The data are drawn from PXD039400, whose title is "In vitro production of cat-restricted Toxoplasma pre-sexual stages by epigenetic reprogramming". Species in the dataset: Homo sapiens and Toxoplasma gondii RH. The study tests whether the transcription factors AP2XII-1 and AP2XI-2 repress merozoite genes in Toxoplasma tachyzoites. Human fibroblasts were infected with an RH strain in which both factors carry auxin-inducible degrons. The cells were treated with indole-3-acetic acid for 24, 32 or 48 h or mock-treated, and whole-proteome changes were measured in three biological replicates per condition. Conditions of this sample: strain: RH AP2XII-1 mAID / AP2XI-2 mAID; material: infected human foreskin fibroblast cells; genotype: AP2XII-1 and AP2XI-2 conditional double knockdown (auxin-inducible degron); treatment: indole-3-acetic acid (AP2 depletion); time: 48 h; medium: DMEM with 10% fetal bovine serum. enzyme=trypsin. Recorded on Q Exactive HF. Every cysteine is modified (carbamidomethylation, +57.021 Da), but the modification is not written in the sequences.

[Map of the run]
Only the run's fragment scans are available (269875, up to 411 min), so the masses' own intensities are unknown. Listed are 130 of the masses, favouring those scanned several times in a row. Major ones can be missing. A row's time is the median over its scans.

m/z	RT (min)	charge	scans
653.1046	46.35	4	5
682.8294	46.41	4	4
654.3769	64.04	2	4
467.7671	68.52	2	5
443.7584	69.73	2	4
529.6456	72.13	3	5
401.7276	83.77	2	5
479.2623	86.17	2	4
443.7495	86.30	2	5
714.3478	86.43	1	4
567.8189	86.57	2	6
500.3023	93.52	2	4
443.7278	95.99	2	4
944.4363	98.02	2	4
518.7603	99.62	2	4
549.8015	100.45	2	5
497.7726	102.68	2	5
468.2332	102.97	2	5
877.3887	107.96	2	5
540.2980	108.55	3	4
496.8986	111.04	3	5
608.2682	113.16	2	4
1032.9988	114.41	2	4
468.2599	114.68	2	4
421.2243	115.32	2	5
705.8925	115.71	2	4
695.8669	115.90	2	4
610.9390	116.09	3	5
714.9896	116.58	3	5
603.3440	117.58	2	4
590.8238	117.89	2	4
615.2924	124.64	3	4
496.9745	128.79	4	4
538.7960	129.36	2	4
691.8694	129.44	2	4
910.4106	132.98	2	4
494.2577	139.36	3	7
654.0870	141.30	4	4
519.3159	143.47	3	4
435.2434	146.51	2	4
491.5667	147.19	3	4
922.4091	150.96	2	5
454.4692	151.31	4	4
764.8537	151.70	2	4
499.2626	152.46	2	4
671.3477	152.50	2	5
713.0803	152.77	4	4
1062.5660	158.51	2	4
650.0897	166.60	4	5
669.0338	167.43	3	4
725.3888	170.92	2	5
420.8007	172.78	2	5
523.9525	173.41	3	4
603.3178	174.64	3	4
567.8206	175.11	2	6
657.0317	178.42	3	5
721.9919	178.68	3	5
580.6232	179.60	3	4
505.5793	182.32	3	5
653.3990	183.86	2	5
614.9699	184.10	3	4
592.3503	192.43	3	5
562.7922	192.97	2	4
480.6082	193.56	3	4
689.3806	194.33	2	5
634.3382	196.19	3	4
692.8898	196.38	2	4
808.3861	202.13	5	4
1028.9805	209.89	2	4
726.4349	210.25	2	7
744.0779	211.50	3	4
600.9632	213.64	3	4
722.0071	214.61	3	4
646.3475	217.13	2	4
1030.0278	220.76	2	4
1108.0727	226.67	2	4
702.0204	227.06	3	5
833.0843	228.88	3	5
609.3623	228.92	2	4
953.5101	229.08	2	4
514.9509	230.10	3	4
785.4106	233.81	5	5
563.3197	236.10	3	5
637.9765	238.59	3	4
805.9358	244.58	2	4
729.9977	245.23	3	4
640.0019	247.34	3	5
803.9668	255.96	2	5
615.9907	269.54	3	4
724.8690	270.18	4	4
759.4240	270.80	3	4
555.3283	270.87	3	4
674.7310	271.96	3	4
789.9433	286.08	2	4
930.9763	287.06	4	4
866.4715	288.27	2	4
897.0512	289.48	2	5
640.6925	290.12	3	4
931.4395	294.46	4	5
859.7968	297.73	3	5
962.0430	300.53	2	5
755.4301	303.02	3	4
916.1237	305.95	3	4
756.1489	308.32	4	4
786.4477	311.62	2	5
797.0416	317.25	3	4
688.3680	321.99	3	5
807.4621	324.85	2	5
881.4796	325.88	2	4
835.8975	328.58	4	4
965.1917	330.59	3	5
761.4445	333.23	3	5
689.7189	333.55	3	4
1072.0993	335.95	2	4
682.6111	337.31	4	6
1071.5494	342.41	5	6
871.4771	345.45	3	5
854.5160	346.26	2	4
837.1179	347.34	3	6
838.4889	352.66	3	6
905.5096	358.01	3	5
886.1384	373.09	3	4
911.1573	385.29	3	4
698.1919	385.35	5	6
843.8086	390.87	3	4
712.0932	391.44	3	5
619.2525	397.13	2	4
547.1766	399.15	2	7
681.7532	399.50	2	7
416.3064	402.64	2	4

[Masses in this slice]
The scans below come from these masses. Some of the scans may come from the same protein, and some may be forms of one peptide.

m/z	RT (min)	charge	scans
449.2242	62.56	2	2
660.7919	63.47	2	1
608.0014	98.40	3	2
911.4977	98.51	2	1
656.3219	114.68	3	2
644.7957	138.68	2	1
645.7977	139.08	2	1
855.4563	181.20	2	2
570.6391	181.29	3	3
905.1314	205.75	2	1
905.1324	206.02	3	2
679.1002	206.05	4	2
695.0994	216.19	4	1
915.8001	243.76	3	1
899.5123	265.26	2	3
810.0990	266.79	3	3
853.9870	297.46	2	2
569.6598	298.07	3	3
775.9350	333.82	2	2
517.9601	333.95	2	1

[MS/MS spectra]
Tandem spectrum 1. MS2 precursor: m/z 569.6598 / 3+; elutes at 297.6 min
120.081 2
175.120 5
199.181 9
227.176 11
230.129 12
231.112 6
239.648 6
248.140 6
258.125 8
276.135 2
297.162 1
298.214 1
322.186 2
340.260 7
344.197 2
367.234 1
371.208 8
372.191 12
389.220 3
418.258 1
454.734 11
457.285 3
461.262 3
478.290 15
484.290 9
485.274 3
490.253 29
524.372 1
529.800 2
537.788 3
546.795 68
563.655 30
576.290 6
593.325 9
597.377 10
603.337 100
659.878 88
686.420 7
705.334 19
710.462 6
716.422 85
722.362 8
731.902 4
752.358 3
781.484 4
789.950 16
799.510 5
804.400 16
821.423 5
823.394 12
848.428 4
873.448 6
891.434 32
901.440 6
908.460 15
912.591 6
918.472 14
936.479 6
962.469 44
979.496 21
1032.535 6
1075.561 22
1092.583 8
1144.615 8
Ions assigned:
m/z 120.081: immonium F
m/z 175.120: y1
m/z 199.181: int LL-CO
m/z 227.176: int LL
m/z 239.648: y3(2+)
m/z 248.140: a2
m/z 258.125: b2-H2O
m/z 276.135: b2
m/z 297.162: y4(2+)
m/z 298.214: int LLA
m/z 340.260: int LLL
m/z 371.208: b3-H2O
m/z 372.191: b3-NH3
m/z 389.220: b3
m/z 454.734: y7(2+)
m/z 461.262: y3-NH3
m/z 478.290: y3
m/z 484.290: b4-H2O
m/z 485.274: b4-NH3
m/z 490.253: y8(2+)
m/z 537.788: y9-H2O(2+)
m/z 546.795: y9(2+)
m/z 563.655: prec-H2O(3+)
m/z 576.290: y4-NH3
m/z 597.377: b5-H2O
m/z 603.337: y10(2+)
m/z 659.878: y11(2+)
m/z 705.334: y5-NH3
m/z 710.462: b6-H2O
m/z 716.422: y12(2+)
m/z 722.362: y5
m/z 789.950: y13(2+)
m/z 799.510: b7
m/z 804.400: y6-NH3
m/z 821.423: y6
m/z 891.434: y7-NH3
m/z 908.460: y7
m/z 962.469: y8-NH3
m/z 979.496: y8
m/z 1075.561: y9-NH3
m/z 1092.583: y9
Proposed peptide: QFLLLLASVEDFRR [0.99]

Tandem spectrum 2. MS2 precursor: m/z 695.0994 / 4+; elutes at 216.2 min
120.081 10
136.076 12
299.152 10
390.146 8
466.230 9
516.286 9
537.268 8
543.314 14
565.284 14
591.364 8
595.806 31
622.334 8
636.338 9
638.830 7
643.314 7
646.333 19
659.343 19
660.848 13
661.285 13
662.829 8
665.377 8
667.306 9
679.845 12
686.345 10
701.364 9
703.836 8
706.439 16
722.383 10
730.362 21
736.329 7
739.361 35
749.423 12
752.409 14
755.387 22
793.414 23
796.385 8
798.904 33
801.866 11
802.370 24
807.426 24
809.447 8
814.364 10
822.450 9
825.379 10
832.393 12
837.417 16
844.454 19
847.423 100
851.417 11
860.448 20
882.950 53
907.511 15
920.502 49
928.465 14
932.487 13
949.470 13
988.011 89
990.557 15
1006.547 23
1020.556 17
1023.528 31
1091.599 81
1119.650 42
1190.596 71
Ions assigned: -
Proposed peptide: no peptide assigned

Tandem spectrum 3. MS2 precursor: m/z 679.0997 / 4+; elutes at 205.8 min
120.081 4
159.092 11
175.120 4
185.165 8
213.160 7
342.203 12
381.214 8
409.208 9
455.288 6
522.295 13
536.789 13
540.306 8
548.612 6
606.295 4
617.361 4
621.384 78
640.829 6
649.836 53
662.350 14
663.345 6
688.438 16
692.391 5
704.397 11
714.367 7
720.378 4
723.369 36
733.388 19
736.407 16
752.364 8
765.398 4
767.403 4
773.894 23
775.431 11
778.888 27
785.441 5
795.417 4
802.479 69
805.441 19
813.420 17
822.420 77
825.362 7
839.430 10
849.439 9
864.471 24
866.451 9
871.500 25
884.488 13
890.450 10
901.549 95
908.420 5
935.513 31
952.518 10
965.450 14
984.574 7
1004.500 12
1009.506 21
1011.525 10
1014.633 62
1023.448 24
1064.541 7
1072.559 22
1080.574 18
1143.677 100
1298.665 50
Ions assigned:
m/z 120.081: immonium F
m/z 159.092: immonium W
m/z 175.120: y1
m/z 409.208: b4-H2O
m/z 522.295: b5-H2O
m/z 536.789: y9(2+)
m/z 540.306: b5
m/z 548.612: y14(3+)
m/z 621.384: y5
m/z 640.829: y11-H2O(2+)
m/z 649.836: y11(2+)
m/z 714.367: y12-H2O(2+)
m/z 723.369: y12(2+)
m/z 736.407: y6
m/z 773.894: y13(2+)
m/z 795.417: b8-H2O
m/z 822.420: y14(2+)
m/z 864.471: y7
m/z 866.451: b9-H2O
m/z 884.488: b9
m/z 935.513: y8
m/z 1072.559: y9
m/z 1298.665: y11
Proposed peptide: EPSLIVSSAWPTFPEHAQDPVLHR [0.99]
Probably co-isolated: VLEIVNSSLLLR/2 at m/z 678.42, with b2 213.160, b3 342.203, b4 455.288, y6 688.438, y7 802.479, y8 901.549, y9 1014.633, y10 1143.677

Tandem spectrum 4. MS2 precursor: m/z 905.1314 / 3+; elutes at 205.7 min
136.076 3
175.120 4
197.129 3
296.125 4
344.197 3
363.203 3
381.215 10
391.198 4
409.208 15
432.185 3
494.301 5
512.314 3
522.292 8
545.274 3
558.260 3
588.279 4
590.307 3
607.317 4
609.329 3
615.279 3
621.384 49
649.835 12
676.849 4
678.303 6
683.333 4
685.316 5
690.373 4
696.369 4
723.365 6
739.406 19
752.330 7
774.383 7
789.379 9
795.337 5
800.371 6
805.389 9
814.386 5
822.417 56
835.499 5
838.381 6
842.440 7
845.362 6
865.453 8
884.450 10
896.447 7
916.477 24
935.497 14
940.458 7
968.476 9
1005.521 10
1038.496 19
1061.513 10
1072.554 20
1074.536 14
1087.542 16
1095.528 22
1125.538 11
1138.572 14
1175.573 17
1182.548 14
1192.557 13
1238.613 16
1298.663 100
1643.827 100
The same neutral mass as scan 3, at another charge and at about the same time. Shared peaks include that scan's y1, y5, y8, y9, y11, y11(2+), y12(2+) and y14(2+).
Ions assigned:
m/z 175.120: y1
m/z 197.129: int PV
m/z 296.125: b3-H2O
m/z 409.208: b4-H2O
m/z 432.185: int SSAW
m/z 522.292: b5-H2O
m/z 621.384: y5
m/z 649.835: y11(2+)
m/z 723.365: y12(2+)
m/z 822.417: y14(2+)
m/z 935.497: y8
m/z 1038.496: b19-NH3(2+)
m/z 1072.554: y9
m/z 1087.542: y19(2+)
m/z 1095.528: b20(2+)
m/z 1298.663: y11
m/z 1643.827: y14
Proposed peptide: EPSLIVSSAWPTFPEHAQDPVLHR [0.90]

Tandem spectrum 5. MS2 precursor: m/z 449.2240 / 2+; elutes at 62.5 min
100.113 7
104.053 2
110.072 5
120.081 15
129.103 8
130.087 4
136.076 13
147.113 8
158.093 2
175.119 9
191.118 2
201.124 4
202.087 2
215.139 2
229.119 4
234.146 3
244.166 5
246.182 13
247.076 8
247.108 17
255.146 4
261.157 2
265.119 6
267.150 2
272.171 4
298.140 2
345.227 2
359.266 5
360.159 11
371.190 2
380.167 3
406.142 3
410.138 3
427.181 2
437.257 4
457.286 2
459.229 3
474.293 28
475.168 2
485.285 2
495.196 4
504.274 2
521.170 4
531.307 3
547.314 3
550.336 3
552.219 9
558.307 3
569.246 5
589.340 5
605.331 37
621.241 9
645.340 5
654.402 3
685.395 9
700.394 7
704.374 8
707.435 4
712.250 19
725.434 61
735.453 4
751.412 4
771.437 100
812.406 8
Ions assigned:
m/z 104.053: immonium M
m/z 129.103: y1-H2O
m/z 130.087: y1-NH3
m/z 136.076: immonium Y
m/z 147.113: y1
m/z 246.182: y2
m/z 265.119: a2
m/z 359.266: y3
m/z 360.159: int MDI
m/z 406.142: b3-H2O
m/z 410.138: int YMD
m/z 459.229: int MDIV
m/z 474.293: y4
m/z 521.170: b4-H2O
m/z 605.331: y5
Proposed peptide: EYMDIVK [0.99]

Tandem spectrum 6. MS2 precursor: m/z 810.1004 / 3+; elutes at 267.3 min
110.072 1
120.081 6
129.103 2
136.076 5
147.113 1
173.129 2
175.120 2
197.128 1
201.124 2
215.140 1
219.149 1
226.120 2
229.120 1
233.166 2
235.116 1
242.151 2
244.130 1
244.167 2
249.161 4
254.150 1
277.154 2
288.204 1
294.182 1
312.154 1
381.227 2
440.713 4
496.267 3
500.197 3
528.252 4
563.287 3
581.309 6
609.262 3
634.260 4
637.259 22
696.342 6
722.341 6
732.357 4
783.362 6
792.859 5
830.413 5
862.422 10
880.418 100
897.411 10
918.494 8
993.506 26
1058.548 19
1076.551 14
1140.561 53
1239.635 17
Ions assigned:
m/z 110.072: immonium H
m/z 120.081: immonium F
m/z 129.103: y1-H2O
m/z 136.076: immonium Y
m/z 147.113: y1
m/z 173.129: int SL-CO
m/z 197.128: int LT-H2O
m/z 201.124: int SL
m/z 215.140: int LT
m/z 242.151: int LQ
m/z 244.167: y2
m/z 249.161: a2
m/z 277.154: b2
m/z 381.227: y3
m/z 440.713: y8(2+)
m/z 500.197: int PSDEA
m/z 563.287: b5
m/z 581.309: y5
m/z 637.259: int PSDEAH
m/z 696.342: y6
m/z 783.362: y7
m/z 862.422: y8-H2O
m/z 880.418: y8
m/z 993.506: y9
m/z 1058.548: b10-H2O
m/z 1076.551: b10
m/z 1140.561: y10
m/z 1239.635: y11
Proposed peptide: YLQASLGLTEIVFLPSDEAHPK [0.99]

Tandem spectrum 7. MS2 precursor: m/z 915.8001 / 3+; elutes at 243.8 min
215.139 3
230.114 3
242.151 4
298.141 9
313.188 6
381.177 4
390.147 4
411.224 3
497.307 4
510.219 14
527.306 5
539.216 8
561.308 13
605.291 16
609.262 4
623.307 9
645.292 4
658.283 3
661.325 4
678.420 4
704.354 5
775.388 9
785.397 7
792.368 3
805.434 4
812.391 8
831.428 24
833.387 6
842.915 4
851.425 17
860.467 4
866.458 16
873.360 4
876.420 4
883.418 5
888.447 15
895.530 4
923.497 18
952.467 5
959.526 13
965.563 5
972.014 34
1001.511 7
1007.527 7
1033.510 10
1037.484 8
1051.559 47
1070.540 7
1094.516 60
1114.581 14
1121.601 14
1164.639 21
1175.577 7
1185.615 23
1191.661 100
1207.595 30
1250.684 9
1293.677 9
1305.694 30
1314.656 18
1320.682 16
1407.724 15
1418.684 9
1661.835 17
Ions assigned:
m/z 230.114: b2
m/z 390.147: b3
m/z 831.428: y13(2+)
m/z 923.497: y15(2+)
m/z 972.014: y16(2+)
m/z 1007.527: y17(2+)
m/z 1114.581: y19(2+)
m/z 1314.656: y10
m/z 1661.835: y13
Proposed peptide: TQCQTLAPIAPHICEHIWSEILK [0.90]

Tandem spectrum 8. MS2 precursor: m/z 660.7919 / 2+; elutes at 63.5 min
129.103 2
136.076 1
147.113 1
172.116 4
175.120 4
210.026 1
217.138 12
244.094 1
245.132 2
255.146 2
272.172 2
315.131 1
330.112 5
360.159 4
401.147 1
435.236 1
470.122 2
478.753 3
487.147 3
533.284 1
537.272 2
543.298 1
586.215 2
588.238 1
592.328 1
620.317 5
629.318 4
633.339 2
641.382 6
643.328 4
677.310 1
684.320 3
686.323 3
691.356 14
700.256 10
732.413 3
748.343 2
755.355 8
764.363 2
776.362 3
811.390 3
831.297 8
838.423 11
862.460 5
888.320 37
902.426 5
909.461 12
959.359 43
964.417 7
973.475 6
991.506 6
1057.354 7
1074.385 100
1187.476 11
Ions assigned:
m/z 175.120: y1
m/z 330.112: b3-H2O
m/z 401.147: b4-H2O
m/z 533.284: y4-CH4SO
m/z 620.317: y5-CH4SO
m/z 684.320: y5
m/z 691.356: y6-CH4SO
m/z 755.355: y6
m/z 838.423: y7-CH4SO
m/z 902.426: y7
m/z 909.461: y8-CH4SO
m/z 973.475: y8
Proposed peptide: EAM(+15.99)AFASFQM(+15.99)R [0.90]

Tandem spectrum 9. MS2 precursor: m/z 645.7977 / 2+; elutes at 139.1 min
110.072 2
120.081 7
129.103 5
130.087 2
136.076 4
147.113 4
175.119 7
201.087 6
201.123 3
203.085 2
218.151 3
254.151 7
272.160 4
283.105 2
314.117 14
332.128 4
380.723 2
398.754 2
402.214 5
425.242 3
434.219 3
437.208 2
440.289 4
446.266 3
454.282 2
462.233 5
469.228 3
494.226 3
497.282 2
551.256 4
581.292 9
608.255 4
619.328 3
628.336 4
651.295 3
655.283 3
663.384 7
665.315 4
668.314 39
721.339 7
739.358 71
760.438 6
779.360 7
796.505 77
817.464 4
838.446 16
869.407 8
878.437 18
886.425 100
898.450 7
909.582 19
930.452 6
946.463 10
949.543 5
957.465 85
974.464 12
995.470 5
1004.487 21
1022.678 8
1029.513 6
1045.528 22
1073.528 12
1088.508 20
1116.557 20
Ions assigned:
m/z 120.081: immonium F
m/z 175.119: y1
m/z 201.087: b2
m/z 203.085: int AM
m/z 314.117: b3-H2O
m/z 332.128: b3
m/z 434.219: y3
m/z 581.292: y4
m/z 651.295: y5-NH3
m/z 668.314: y5
m/z 739.358: y6
m/z 869.407: y7-NH3
m/z 886.425: y7
m/z 957.465: y8
m/z 1088.508: y9
Proposed peptide: EAMAFASFQMR picked at isotope +2 [0.99]

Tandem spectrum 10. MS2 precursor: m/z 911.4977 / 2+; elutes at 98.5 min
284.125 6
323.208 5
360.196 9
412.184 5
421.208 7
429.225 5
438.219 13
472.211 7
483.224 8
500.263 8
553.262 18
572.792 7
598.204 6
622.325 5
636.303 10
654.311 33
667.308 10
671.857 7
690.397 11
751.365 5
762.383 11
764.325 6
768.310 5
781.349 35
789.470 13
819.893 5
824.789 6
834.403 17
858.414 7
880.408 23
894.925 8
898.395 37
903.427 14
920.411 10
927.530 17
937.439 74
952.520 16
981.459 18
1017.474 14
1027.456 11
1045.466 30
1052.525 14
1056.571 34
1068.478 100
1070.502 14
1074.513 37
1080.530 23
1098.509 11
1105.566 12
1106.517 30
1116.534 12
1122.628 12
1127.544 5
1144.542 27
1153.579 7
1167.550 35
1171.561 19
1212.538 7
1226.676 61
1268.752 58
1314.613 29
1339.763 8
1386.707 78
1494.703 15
Ions assigned:
m/z 284.125: b3
m/z 412.184: b4
m/z 483.224: b5
m/z 572.792: b12(2+)
m/z 622.325: b13(2+)
m/z 671.857: b14(2+)
m/z 1127.544: b12-NH3
m/z 1268.752: y12
m/z 1339.763: y13
Proposed peptide: PADQAAPALTHAVVYVAK [0.45]; else other [0.55]

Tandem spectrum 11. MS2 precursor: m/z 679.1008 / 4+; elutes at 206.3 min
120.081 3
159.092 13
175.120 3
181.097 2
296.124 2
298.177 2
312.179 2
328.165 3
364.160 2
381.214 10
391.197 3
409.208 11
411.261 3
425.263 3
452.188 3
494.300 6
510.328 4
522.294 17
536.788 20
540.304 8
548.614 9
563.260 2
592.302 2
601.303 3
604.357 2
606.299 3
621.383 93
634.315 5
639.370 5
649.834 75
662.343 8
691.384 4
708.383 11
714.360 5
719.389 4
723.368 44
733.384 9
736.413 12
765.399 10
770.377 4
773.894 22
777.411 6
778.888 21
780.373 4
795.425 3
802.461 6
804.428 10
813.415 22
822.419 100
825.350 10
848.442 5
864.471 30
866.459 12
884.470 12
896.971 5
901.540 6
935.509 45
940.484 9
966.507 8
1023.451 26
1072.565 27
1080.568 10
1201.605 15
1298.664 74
The same neutral mass as scan 4, at another charge. The peaks in common include that scan's y1, y5, y8, y9, y11, y11(2+), y12(2+) and y14(2+).
Ions assigned:
m/z 120.081: immonium F
m/z 159.092: immonium W
m/z 175.120: y1
m/z 296.124: b3-H2O
m/z 298.177: int PSL
m/z 312.179: y2
m/z 364.160: int PEH
m/z 409.208: b4-H2O
m/z 411.261: int PSLI
m/z 425.263: y3
m/z 452.188: int HAQD
m/z 510.328: int PSLIV
m/z 522.294: b5-H2O
m/z 536.788: y9(2+)
m/z 540.304: b5
m/z 548.614: y14(3+)
m/z 563.260: int PEHAQ
m/z 592.302: y10-H2O(2+)
m/z 601.303: y10(2+)
m/z 604.357: y5-NH3
m/z 621.383: y5
m/z 634.315: y16(3+)
m/z 639.370: b6
m/z 649.834: y11(2+)
m/z 714.360: y12-H2O(2+)
m/z 719.389: y6-NH3
m/z 723.368: y12(2+)
m/z 736.413: y6
m/z 773.894: y13(2+)
m/z 795.425: b8-H2O
m/z 813.415: y14-H2O(2+)
m/z 822.419: y14(2+)
m/z 864.471: y7
m/z 866.459: b9-H2O
m/z 884.470: b9
m/z 935.509: y8
m/z 1072.565: y9
m/z 1201.605: y10
m/z 1298.664: y11
Proposed peptide: EPSLIVSSAWPTFPEHAQDPVLHR [0.99]

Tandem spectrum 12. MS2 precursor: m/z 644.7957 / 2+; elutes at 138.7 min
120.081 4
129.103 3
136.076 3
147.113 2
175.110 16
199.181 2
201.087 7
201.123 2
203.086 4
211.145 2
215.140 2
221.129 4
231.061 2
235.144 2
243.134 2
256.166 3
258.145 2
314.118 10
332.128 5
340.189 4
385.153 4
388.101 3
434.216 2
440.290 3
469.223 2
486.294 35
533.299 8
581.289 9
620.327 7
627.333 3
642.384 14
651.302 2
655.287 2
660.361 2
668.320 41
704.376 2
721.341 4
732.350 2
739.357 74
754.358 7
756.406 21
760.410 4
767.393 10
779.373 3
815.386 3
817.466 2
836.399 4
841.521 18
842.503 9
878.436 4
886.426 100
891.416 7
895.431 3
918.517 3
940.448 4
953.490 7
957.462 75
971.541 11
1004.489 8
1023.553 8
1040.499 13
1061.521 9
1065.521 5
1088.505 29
Ions assigned:
m/z 120.081: immonium F
m/z 201.087: b2
m/z 314.118: b3-H2O
m/z 332.128: b3
m/z 385.153: b4-H2O
m/z 434.216: y3
m/z 581.289: y4
m/z 668.320: y5
m/z 721.341: y6-H2O
m/z 739.357: y6
m/z 886.426: y7
m/z 957.462: y8
m/z 1088.505: y9
Proposed peptide: EAMAFASFQMR [0.99]
Probably co-isolated: AMLESIGVPLEK/2 at m/z 643.86, with y1 147.113, b2 203.086, y4 486.294, y6 642.384, y8 842.503, y9 971.541

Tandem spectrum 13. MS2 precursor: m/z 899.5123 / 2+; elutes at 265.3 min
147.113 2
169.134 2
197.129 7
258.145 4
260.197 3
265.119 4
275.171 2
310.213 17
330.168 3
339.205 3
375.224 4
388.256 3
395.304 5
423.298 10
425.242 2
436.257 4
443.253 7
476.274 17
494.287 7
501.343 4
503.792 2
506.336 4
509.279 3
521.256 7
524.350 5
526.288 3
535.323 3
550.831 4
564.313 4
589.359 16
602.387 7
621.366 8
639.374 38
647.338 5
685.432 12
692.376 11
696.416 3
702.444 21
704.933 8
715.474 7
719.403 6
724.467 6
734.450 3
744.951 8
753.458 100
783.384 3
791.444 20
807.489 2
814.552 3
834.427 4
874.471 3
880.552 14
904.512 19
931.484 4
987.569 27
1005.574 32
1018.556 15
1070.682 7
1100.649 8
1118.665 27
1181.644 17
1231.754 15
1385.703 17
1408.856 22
Ions assigned:
m/z 147.113: y1
m/z 258.145: y2-NH3
m/z 265.119: a2
m/z 275.171: y2
m/z 339.205: int PLQ
m/z 388.256: y3
m/z 436.257: int PPLQ
m/z 501.343: y4
m/z 564.313: int PPLQQ
m/z 602.387: y5
m/z 692.376: int PPLQQQ
m/z 696.416: y12-NH3(2+)
m/z 704.933: y12(2+)
m/z 715.474: y6
m/z 744.951: y13-NH3(2+)
m/z 753.458: y13(2+)
m/z 1408.856: y12
Proposed peptide: EYPPLQQQVLTLLQK [0.99]

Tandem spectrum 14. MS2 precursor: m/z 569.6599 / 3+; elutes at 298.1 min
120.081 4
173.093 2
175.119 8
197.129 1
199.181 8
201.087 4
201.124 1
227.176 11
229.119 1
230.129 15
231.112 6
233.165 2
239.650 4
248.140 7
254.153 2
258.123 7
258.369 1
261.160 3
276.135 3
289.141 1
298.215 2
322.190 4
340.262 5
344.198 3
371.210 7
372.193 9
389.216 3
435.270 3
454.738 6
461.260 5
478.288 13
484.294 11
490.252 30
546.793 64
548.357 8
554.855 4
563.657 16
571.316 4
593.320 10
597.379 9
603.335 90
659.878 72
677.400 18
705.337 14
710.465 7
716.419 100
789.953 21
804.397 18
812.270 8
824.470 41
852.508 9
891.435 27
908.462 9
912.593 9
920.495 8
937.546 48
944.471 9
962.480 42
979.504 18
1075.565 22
Same precursor as scan 1. The peaks in common include scan 1's y7(2+), y8, y8(2+), y9(2+), y10(2+), y11(2+), y12(2+) and y13(2+).
Ions assigned:
m/z 120.081: immonium F
m/z 175.119: y1
m/z 199.181: int LL-CO
m/z 201.124: int VE-CO
m/z 227.176: int LL
m/z 229.119: int VE
m/z 233.165: int FL-CO
m/z 239.650: y3(2+)
m/z 248.140: a2
m/z 258.123: b2-H2O
m/z 261.160: int FL
m/z 276.135: b2
m/z 298.215: int LLA
m/z 340.262: int LLL
m/z 371.210: b3-H2O
m/z 372.193: b3-NH3
m/z 389.216: b3
m/z 454.738: y7(2+)
m/z 461.260: y3-NH3
m/z 478.288: y3
m/z 484.294: b4-H2O
m/z 490.252: y8(2+)
m/z 546.793: y9(2+)
m/z 563.657: prec-H2O(3+)
m/z 593.320: y4
m/z 597.379: b5-H2O
m/z 603.335: y10(2+)
m/z 659.878: y11(2+)
m/z 705.337: y5-NH3
m/z 710.465: b6-H2O
m/z 716.419: y12(2+)
m/z 789.953: y13(2+)
m/z 804.397: y6-NH3
m/z 891.435: y7-NH3
m/z 908.462: y7
m/z 962.480: y8-NH3
m/z 979.504: y8
m/z 1075.565: y9-NH3
Proposed peptide: QFLLLLASVEDFRR [0.99]

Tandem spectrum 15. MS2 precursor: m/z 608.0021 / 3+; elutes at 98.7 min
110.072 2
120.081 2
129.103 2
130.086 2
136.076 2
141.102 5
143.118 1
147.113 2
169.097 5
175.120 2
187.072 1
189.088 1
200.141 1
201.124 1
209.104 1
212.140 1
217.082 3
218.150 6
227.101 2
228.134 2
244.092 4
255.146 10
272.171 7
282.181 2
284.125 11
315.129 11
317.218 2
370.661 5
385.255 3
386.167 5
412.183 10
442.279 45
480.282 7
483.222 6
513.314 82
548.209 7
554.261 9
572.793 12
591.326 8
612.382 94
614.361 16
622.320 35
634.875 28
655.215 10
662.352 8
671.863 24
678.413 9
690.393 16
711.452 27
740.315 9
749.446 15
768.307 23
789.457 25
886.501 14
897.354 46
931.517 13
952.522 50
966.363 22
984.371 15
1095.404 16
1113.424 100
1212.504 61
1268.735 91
Ions assigned:
m/z 110.072: immonium H
m/z 129.103: y1-H2O
m/z 130.086: y1-NH3
m/z 136.076: immonium Y
m/z 141.102: a2
m/z 147.113: y1
m/z 169.097: b2
m/z 200.141: y2-H2O
m/z 201.124: y2-NH3
m/z 218.150: y2
m/z 282.181: int PAL
m/z 284.125: b3
m/z 315.129: int ADQ
m/z 317.218: y3
m/z 386.167: int ADQA
m/z 412.183: b4
m/z 480.282: y4
m/z 483.222: b5
m/z 554.261: b6
m/z 572.793: b12(2+)
m/z 591.326: int PALTHA
m/z 622.320: b13(2+)
m/z 634.875: y12(2+)
m/z 671.863: b14(2+)
m/z 678.413: y6
m/z 749.446: y7
m/z 1268.735: y12
Proposed peptide: PADQAAPALTHAVVYVAK [0.99]

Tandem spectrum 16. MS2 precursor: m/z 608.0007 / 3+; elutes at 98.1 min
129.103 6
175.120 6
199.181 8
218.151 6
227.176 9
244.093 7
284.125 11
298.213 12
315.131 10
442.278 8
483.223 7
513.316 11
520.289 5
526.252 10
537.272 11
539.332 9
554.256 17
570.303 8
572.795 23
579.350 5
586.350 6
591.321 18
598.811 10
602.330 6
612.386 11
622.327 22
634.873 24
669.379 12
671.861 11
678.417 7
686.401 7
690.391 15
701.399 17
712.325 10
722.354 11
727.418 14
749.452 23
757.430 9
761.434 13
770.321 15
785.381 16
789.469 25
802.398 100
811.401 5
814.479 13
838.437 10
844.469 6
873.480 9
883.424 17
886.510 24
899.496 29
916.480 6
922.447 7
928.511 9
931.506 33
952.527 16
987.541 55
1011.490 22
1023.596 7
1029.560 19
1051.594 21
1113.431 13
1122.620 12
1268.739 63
Same precursor as scan 15. Shared peaks include that scan's b12(2+), b13(2+), b14(2+), y2, y6, y7, y12 and y12(2+).
Ions assigned:
m/z 129.103: y1-H2O
m/z 218.151: y2
m/z 284.125: b3
m/z 315.131: int ADQ
m/z 483.223: b5
m/z 520.289: int PALTH
m/z 537.272: b11(2+)
m/z 554.256: b6
m/z 572.795: b12(2+)
m/z 579.350: y5
m/z 586.350: y11(2+)
m/z 602.330: prec-NH3(3+)
m/z 622.327: b13(2+)
m/z 634.873: y12(2+)
m/z 671.861: b14(2+)
m/z 678.417: y6
m/z 722.354: b8
m/z 749.452: y7
m/z 761.434: y15-NH3(2+)
m/z 838.437: b17(2+)
m/z 886.510: y8
m/z 1268.739: y12
Proposed peptide: PADQAAPALTHAVVYVAK [0.99]

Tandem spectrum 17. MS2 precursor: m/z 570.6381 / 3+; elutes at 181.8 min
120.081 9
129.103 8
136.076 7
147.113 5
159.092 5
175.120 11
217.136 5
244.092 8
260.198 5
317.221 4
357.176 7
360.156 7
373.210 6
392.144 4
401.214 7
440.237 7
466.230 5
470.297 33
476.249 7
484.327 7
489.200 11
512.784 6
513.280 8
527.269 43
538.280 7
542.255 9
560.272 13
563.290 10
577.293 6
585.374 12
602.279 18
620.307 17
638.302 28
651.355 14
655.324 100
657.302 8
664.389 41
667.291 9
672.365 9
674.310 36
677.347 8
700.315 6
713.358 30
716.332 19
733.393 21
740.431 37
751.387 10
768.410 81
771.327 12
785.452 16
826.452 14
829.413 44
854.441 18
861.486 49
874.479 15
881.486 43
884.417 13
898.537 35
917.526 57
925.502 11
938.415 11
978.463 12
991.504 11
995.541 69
Ions assigned:
m/z 120.081: immonium F
m/z 175.120: y1
m/z 357.176: int ELN
m/z 360.156: int PFD
m/z 392.144: int FDE
m/z 440.237: y3
m/z 489.200: int PFDE
m/z 527.269: y4
m/z 602.279: b5
m/z 638.302: y5-NH3
m/z 655.324: y5
m/z 751.387: y6-NH3
m/z 768.410: y6
m/z 829.413: b7
m/z 881.486: y7
m/z 995.541: y8
Proposed peptide: LPFDELNLLQSHQR [0.99]

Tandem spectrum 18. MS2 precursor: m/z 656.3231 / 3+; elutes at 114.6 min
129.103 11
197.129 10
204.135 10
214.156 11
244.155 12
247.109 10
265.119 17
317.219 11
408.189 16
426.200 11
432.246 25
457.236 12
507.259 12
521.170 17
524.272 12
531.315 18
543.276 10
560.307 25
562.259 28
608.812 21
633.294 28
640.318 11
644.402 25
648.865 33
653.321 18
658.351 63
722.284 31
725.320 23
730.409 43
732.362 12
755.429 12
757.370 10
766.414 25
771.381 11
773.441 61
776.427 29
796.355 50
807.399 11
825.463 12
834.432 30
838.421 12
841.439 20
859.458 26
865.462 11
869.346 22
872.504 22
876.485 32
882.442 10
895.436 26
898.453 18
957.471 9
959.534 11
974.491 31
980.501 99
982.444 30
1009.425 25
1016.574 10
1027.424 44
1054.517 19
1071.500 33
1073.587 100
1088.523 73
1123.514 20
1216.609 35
Ions assigned:
m/z 129.103: y1-H2O
m/z 265.119: a2
m/z 521.170: b4-H2O
m/z 543.276: y5-NH3
m/z 560.307: y5
m/z 608.812: y11(2+)
m/z 658.351: y12(2+)
m/z 730.409: y7
m/z 841.439: y8-H2O
m/z 859.458: y8
m/z 957.471: y9-NH3
m/z 974.491: y9
m/z 1071.500: y10-NH3
m/z 1088.523: y10
m/z 1216.609: y11
Proposed peptide: EYMDIVKNDEGINALDK [0.90]

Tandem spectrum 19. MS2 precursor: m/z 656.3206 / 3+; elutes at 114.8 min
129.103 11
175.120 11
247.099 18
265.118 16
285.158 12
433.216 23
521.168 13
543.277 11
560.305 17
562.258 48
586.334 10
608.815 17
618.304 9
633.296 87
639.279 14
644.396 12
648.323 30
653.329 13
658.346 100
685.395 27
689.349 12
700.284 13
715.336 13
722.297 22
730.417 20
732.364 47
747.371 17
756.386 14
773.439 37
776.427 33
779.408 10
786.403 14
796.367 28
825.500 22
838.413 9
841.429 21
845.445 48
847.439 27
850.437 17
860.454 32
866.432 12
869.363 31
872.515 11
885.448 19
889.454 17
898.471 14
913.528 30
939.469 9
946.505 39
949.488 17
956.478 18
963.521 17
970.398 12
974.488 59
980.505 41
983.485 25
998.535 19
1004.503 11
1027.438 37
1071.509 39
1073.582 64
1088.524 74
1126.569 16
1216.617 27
Same precursor as scan 18 and at about the same time. Shared peaks include that scan's y5, y7, y9, y10, y11, y11(2+) and y12(2+).
Ions assigned:
m/z 129.103: y1-H2O
m/z 265.118: a2
m/z 285.158: int GIN
m/z 521.168: b4-H2O
m/z 543.277: y5-NH3
m/z 560.305: y5
m/z 608.815: y11(2+)
m/z 639.279: b11-NH3(2+)
m/z 658.346: y12(2+)
m/z 730.417: y7
m/z 841.429: y8-H2O
m/z 956.478: y9-H2O
m/z 974.488: y9
m/z 1071.509: y10-NH3
m/z 1088.524: y10
m/z 1216.617: y11
Proposed peptide: EYMDIVKNDEGINALDK [0.90]

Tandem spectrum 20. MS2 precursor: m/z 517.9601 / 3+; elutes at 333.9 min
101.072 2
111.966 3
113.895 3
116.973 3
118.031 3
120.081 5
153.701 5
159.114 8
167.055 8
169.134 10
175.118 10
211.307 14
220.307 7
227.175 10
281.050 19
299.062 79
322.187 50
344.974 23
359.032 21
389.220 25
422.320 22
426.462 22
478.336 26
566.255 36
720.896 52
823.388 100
Ions assigned:
m/z 101.072: a1
m/z 120.081: immonium F
m/z 175.118: y1
m/z 227.175: int LL
m/z 322.187: y2
m/z 389.220: b3
m/z 566.255: y4
m/z 823.388: y7
Proposed peptide: QFLLLLASVEDFR picked at isotope +1 [0.75]; else other [0.25]

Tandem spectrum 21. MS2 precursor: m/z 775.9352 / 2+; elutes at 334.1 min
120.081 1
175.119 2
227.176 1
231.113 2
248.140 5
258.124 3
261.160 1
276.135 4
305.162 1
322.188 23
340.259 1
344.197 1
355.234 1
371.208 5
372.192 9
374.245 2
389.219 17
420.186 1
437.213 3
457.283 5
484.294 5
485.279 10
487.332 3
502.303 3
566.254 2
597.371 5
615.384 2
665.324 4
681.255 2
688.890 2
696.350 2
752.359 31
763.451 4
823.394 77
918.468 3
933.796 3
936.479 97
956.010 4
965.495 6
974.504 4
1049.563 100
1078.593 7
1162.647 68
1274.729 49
Compared with scan 1, the neutral mass is about 156.10 Da lighter. Recurring here: scan 1's b2, b3 and y1. Shifted by that mass: scan 1's y3 to 322.188 (y2 here), y5 to 566.254 (y4 here), y6 to 665.324 (y5 here), y7 to 752.359 (y6 here), y8 to 823.394 (y7 here).
Ions assigned:
m/z 120.081: immonium F
m/z 175.119: y1
m/z 227.176: int LL
m/z 248.140: a2
m/z 258.124: b2-H2O
m/z 261.160: int FL
m/z 276.135: b2
m/z 305.162: y2-NH3
m/z 322.188: y2
m/z 340.259: int LLL
m/z 371.208: b3-H2O
m/z 372.192: b3-NH3
m/z 374.245: int FLL
m/z 389.219: b3
m/z 420.186: y3-NH3
m/z 437.213: y3
m/z 484.294: b4-H2O
m/z 485.279: b4-NH3
m/z 487.332: int FLLL
m/z 502.303: b4
m/z 566.254: y4
m/z 597.371: b5-H2O
m/z 615.384: b5
m/z 665.324: y5
m/z 752.359: y6
m/z 823.394: y7
m/z 918.468: y8-H2O
m/z 936.479: y8
m/z 1049.563: y9
m/z 1162.647: y10
Proposed peptide: QFLLLLASVEDFR [0.99]

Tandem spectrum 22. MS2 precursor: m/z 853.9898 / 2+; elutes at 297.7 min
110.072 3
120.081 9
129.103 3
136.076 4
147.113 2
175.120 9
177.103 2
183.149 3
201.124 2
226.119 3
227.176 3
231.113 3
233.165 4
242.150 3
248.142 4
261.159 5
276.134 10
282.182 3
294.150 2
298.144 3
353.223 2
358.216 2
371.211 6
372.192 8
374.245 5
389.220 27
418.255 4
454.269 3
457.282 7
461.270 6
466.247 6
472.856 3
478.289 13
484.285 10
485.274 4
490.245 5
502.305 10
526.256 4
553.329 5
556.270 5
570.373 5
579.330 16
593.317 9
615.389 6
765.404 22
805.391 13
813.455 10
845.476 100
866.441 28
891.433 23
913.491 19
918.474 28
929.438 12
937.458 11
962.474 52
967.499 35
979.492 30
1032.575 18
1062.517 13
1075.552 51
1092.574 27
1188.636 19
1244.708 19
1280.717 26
The same neutral mass as scan 14, at another charge and at about the same time. Shared peaks include that scan's b2, b3, y1, y3, y4, y8 and y8(2+).
Ions assigned:
m/z 120.081: immonium F
m/z 175.120: y1
m/z 227.176: int LL
m/z 233.165: int FL-CO
m/z 248.142: a2
m/z 261.159: int FL
m/z 276.134: b2
m/z 371.211: b3-H2O
m/z 372.192: b3-NH3
m/z 374.245: int FLL
m/z 389.220: b3
m/z 461.270: y3-NH3
m/z 478.289: y3
m/z 484.285: b4-H2O
m/z 485.274: b4-NH3
m/z 490.245: y8(2+)
m/z 502.305: b4
m/z 593.317: y4
m/z 615.389: b5
m/z 845.476: prec-NH3(2+)
m/z 891.433: y7-NH3
m/z 962.474: y8-NH3
m/z 979.492: y8
m/z 1075.552: y9-NH3
m/z 1092.574: y9
m/z 1188.636: y10-NH3
Proposed peptide: QFLLLLASVEDFRR [0.99]

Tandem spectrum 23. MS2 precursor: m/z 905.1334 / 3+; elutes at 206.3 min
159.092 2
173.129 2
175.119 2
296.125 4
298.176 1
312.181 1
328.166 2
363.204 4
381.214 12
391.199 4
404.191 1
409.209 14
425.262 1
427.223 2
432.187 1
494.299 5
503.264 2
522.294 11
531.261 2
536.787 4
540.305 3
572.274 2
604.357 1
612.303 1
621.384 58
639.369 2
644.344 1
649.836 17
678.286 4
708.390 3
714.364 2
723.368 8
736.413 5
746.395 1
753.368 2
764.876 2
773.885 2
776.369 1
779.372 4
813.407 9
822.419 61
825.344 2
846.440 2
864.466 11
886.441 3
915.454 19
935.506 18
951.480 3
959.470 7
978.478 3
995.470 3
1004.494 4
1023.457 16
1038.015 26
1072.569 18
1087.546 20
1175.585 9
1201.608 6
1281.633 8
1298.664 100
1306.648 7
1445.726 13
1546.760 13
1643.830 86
The same neutral mass as scan 11, at another charge and at about the same time. Recurring here: that scan's y9, y9(2+), y10, y11, y11(2+), y12(2+), y13(2+) and y14(2+).
Ions assigned:
m/z 159.092: immonium W
m/z 175.119: y1
m/z 296.125: b3-H2O
m/z 298.176: int PSL
m/z 312.181: y2
m/z 409.209: b4-H2O
m/z 425.262: y3
m/z 427.223: b4
m/z 432.187: int SSAW
m/z 522.294: b5-H2O
m/z 536.787: y9(2+)
m/z 540.305: b5
m/z 572.274: int PTFPE
m/z 604.357: y5-NH3
m/z 621.384: y5
m/z 639.369: b6
m/z 649.836: y11(2+)
m/z 678.286: int PEHAQD
m/z 708.390: b7-H2O
m/z 714.364: y12-H2O(2+)
m/z 723.368: y12(2+)
m/z 736.413: y6
m/z 764.876: y13-H2O(2+)
m/z 773.885: y13(2+)
m/z 813.407: y14-H2O(2+)
m/z 822.419: y14(2+)
m/z 864.466: y7
m/z 915.454: y15(2+)
m/z 935.506: y8
m/z 1038.015: y18(2+)
m/z 1072.569: y9
m/z 1087.546: y19(2+)
m/z 1201.608: y10
m/z 1281.633: y11-NH3
m/z 1298.664: y11
m/z 1445.726: y12
m/z 1546.760: y13
m/z 1643.830: y14
Proposed peptide: EPSLIVSSAWPTFPEHAQDPVLHR [0.99]

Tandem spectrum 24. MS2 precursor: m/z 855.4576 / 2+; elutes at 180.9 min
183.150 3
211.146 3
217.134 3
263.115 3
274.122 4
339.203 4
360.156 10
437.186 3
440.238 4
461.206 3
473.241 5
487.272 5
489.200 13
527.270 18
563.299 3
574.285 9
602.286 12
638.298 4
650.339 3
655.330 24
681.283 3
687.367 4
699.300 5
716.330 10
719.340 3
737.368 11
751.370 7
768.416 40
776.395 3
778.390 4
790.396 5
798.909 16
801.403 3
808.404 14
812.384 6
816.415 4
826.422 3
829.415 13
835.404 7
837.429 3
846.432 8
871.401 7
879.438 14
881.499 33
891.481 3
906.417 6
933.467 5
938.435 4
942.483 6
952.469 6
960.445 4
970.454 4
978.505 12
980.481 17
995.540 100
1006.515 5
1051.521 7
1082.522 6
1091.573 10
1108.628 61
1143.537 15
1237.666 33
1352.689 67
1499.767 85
The same neutral mass as scan 17, at another charge. The peaks in common include that scan's b5, b7, y3, y4, y5, y6, y7 and y8.
Ions assigned:
m/z 183.150: a2
m/z 211.146: b2
m/z 360.156: int PFD
m/z 440.238: y3
m/z 473.241: b4
m/z 489.200: int PFDE
m/z 527.270: y4
m/z 602.286: b5
m/z 638.298: y5-NH3
m/z 655.330: y5
m/z 716.330: int PFDELN
m/z 768.416: y6
m/z 790.396: y13-NH3(2+)
m/z 798.909: y13(2+)
m/z 812.384: b7-NH3
m/z 829.415: b7
m/z 881.499: y7
m/z 978.505: y8-NH3
m/z 995.540: y8
m/z 1108.628: y9
m/z 1237.666: y10
m/z 1352.689: y11
m/z 1499.767: y12
Proposed peptide: LPFDELNLLQSHQR [0.99]
Probably co-isolated: LCYVALDFEQEM(+15.99)ATAASSSSLEK/3 at m/z 856.07, with b2 274.122, b3 437.186, y6 650.339, y7 737.368, y8 808.404, b7 835.404

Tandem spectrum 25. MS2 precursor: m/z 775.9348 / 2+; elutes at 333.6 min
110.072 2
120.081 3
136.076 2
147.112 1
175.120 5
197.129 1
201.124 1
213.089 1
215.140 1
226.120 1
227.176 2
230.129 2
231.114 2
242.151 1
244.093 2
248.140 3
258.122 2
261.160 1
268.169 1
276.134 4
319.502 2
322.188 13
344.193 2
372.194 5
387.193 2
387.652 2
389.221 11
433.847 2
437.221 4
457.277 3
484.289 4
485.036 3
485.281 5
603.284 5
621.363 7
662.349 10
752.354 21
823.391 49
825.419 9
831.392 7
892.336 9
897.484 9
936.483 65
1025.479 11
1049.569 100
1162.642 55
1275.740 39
The same precursor as scan 21. Recurring here: scan 21's y1, y2, y3, y6, y7, y8, y9 and y10.
Ions assigned:
m/z 120.081: immonium F
m/z 175.120: y1
m/z 227.176: int LL
m/z 248.140: a2
m/z 258.122: b2-H2O
m/z 261.160: int FL
m/z 276.134: b2
m/z 322.188: y2
m/z 372.194: b3-NH3
m/z 389.221: b3
m/z 437.221: y3
m/z 484.289: b4-H2O
m/z 485.281: b4-NH3
m/z 752.354: y6
m/z 823.391: y7
m/z 936.483: y8
m/z 1049.569: y9
m/z 1162.642: y10
m/z 1275.740: y11
Proposed peptide: QFLLLLASVEDFR [0.99]

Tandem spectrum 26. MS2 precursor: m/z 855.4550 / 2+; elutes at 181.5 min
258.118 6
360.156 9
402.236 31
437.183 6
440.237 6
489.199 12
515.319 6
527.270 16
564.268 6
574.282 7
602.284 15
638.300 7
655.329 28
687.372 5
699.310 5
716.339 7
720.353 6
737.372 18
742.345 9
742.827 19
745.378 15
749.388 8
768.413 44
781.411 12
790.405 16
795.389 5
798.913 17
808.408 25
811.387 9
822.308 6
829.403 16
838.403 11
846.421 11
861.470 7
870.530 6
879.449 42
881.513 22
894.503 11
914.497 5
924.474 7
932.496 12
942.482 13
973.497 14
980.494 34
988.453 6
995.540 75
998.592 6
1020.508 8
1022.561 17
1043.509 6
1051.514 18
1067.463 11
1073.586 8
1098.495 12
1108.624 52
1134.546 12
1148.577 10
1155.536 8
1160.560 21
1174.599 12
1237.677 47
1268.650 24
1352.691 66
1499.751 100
Same neutral mass as scan 17, in a different charge state and at about the same time. Shared peaks include that scan's b5, b7, y3, y4, y5, y6 and y8.
Ions assigned:
m/z 360.156: int PFD
m/z 440.237: y3
m/z 489.199: int PFDE
m/z 527.270: y4
m/z 602.284: b5
m/z 638.300: y5-NH3
m/z 655.329: y5
m/z 768.413: y6
m/z 790.405: y13-NH3(2+)
m/z 798.913: y13(2+)
m/z 829.403: b7
m/z 924.474: b8-H2O
m/z 995.540: y8
m/z 1108.624: y9
m/z 1237.677: y10
m/z 1352.691: y11
m/z 1499.751: y12
Proposed peptide: LPFDELNLLQSHQR [0.99]

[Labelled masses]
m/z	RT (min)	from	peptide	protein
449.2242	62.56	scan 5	EYMDIVK	leucine--tRNA ligase (V4ZJI5)
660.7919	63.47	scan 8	EAM(+15.99)AFASFQM(+15.99)R	leucine--tRNA ligase (V4ZJI5)
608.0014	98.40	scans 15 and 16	PADQAAPALTHAVVYVAK	leucine--tRNA ligase (V4ZJI5)
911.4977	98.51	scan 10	PADQAAPALTHAVVYVAK (only a guess)	leucine--tRNA ligase (V4ZJI5), if the peptide is right
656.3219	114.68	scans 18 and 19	EYMDIVKNDEGINALDK	leucine--tRNA ligase (V4ZJI5)
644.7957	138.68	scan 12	EAMAFASFQMR	leucine--tRNA ligase (V4ZJI5)
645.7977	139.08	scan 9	EAMAFASFQMR picked at isotope +2	leucine--tRNA ligase (V4ZJI5)
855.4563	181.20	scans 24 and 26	LPFDELNLLQSHQR	leucine--tRNA ligase (V4ZJI5)
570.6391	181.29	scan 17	LPFDELNLLQSHQR	leucine--tRNA ligase (V4ZJI5)
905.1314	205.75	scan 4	EPSLIVSSAWPTFPEHAQDPVLHR	leucine--tRNA ligase (V4ZJI5)
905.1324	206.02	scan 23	EPSLIVSSAWPTFPEHAQDPVLHR	leucine--tRNA ligase (V4ZJI5)
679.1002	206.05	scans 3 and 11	EPSLIVSSAWPTFPEHAQDPVLHR	leucine--tRNA ligase (V4ZJI5)
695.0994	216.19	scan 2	unknown	-
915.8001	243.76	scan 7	TQCQTLAPIAPHICEHIWSEILK	leucine--tRNA ligase (V4ZJI5)
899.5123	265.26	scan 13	EYPPLQQQVLTLLQK	leucine--tRNA ligase (V4ZJI5)
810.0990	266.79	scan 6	YLQASLGLTEIVFLPSDEAHPK	leucine--tRNA ligase (V4ZJI5)
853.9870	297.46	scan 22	QFLLLLASVEDFRR	leucine--tRNA ligase (V4ZJI5)
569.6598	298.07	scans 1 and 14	QFLLLLASVEDFRR	leucine--tRNA ligase (V4ZJI5)
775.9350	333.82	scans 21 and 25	QFLLLLASVEDFR	leucine--tRNA ligase (V4ZJI5)
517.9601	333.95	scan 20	QFLLLLASVEDFR picked at isotope +1 (uncertain)	leucine--tRNA ligase (V4ZJI5), if the peptide is right

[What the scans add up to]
- Scans 1, 3, 4, 5, 6, 7, 8, 9, 11, 12, 13, 14, 15, 16, 17, 18, 19, 21, 22, 23, 24, 25 and 26: 11 peptides of leucine--tRNA ligase (TGVEG_292080, V4ZJI5, Toxoplasma gondii). These scans cover residues 1030-1090, 1111-1143, 1159-1175, 1180-1190 and 1205-1240 of its 1261 residues. Scans 10 and 20 may belong here too.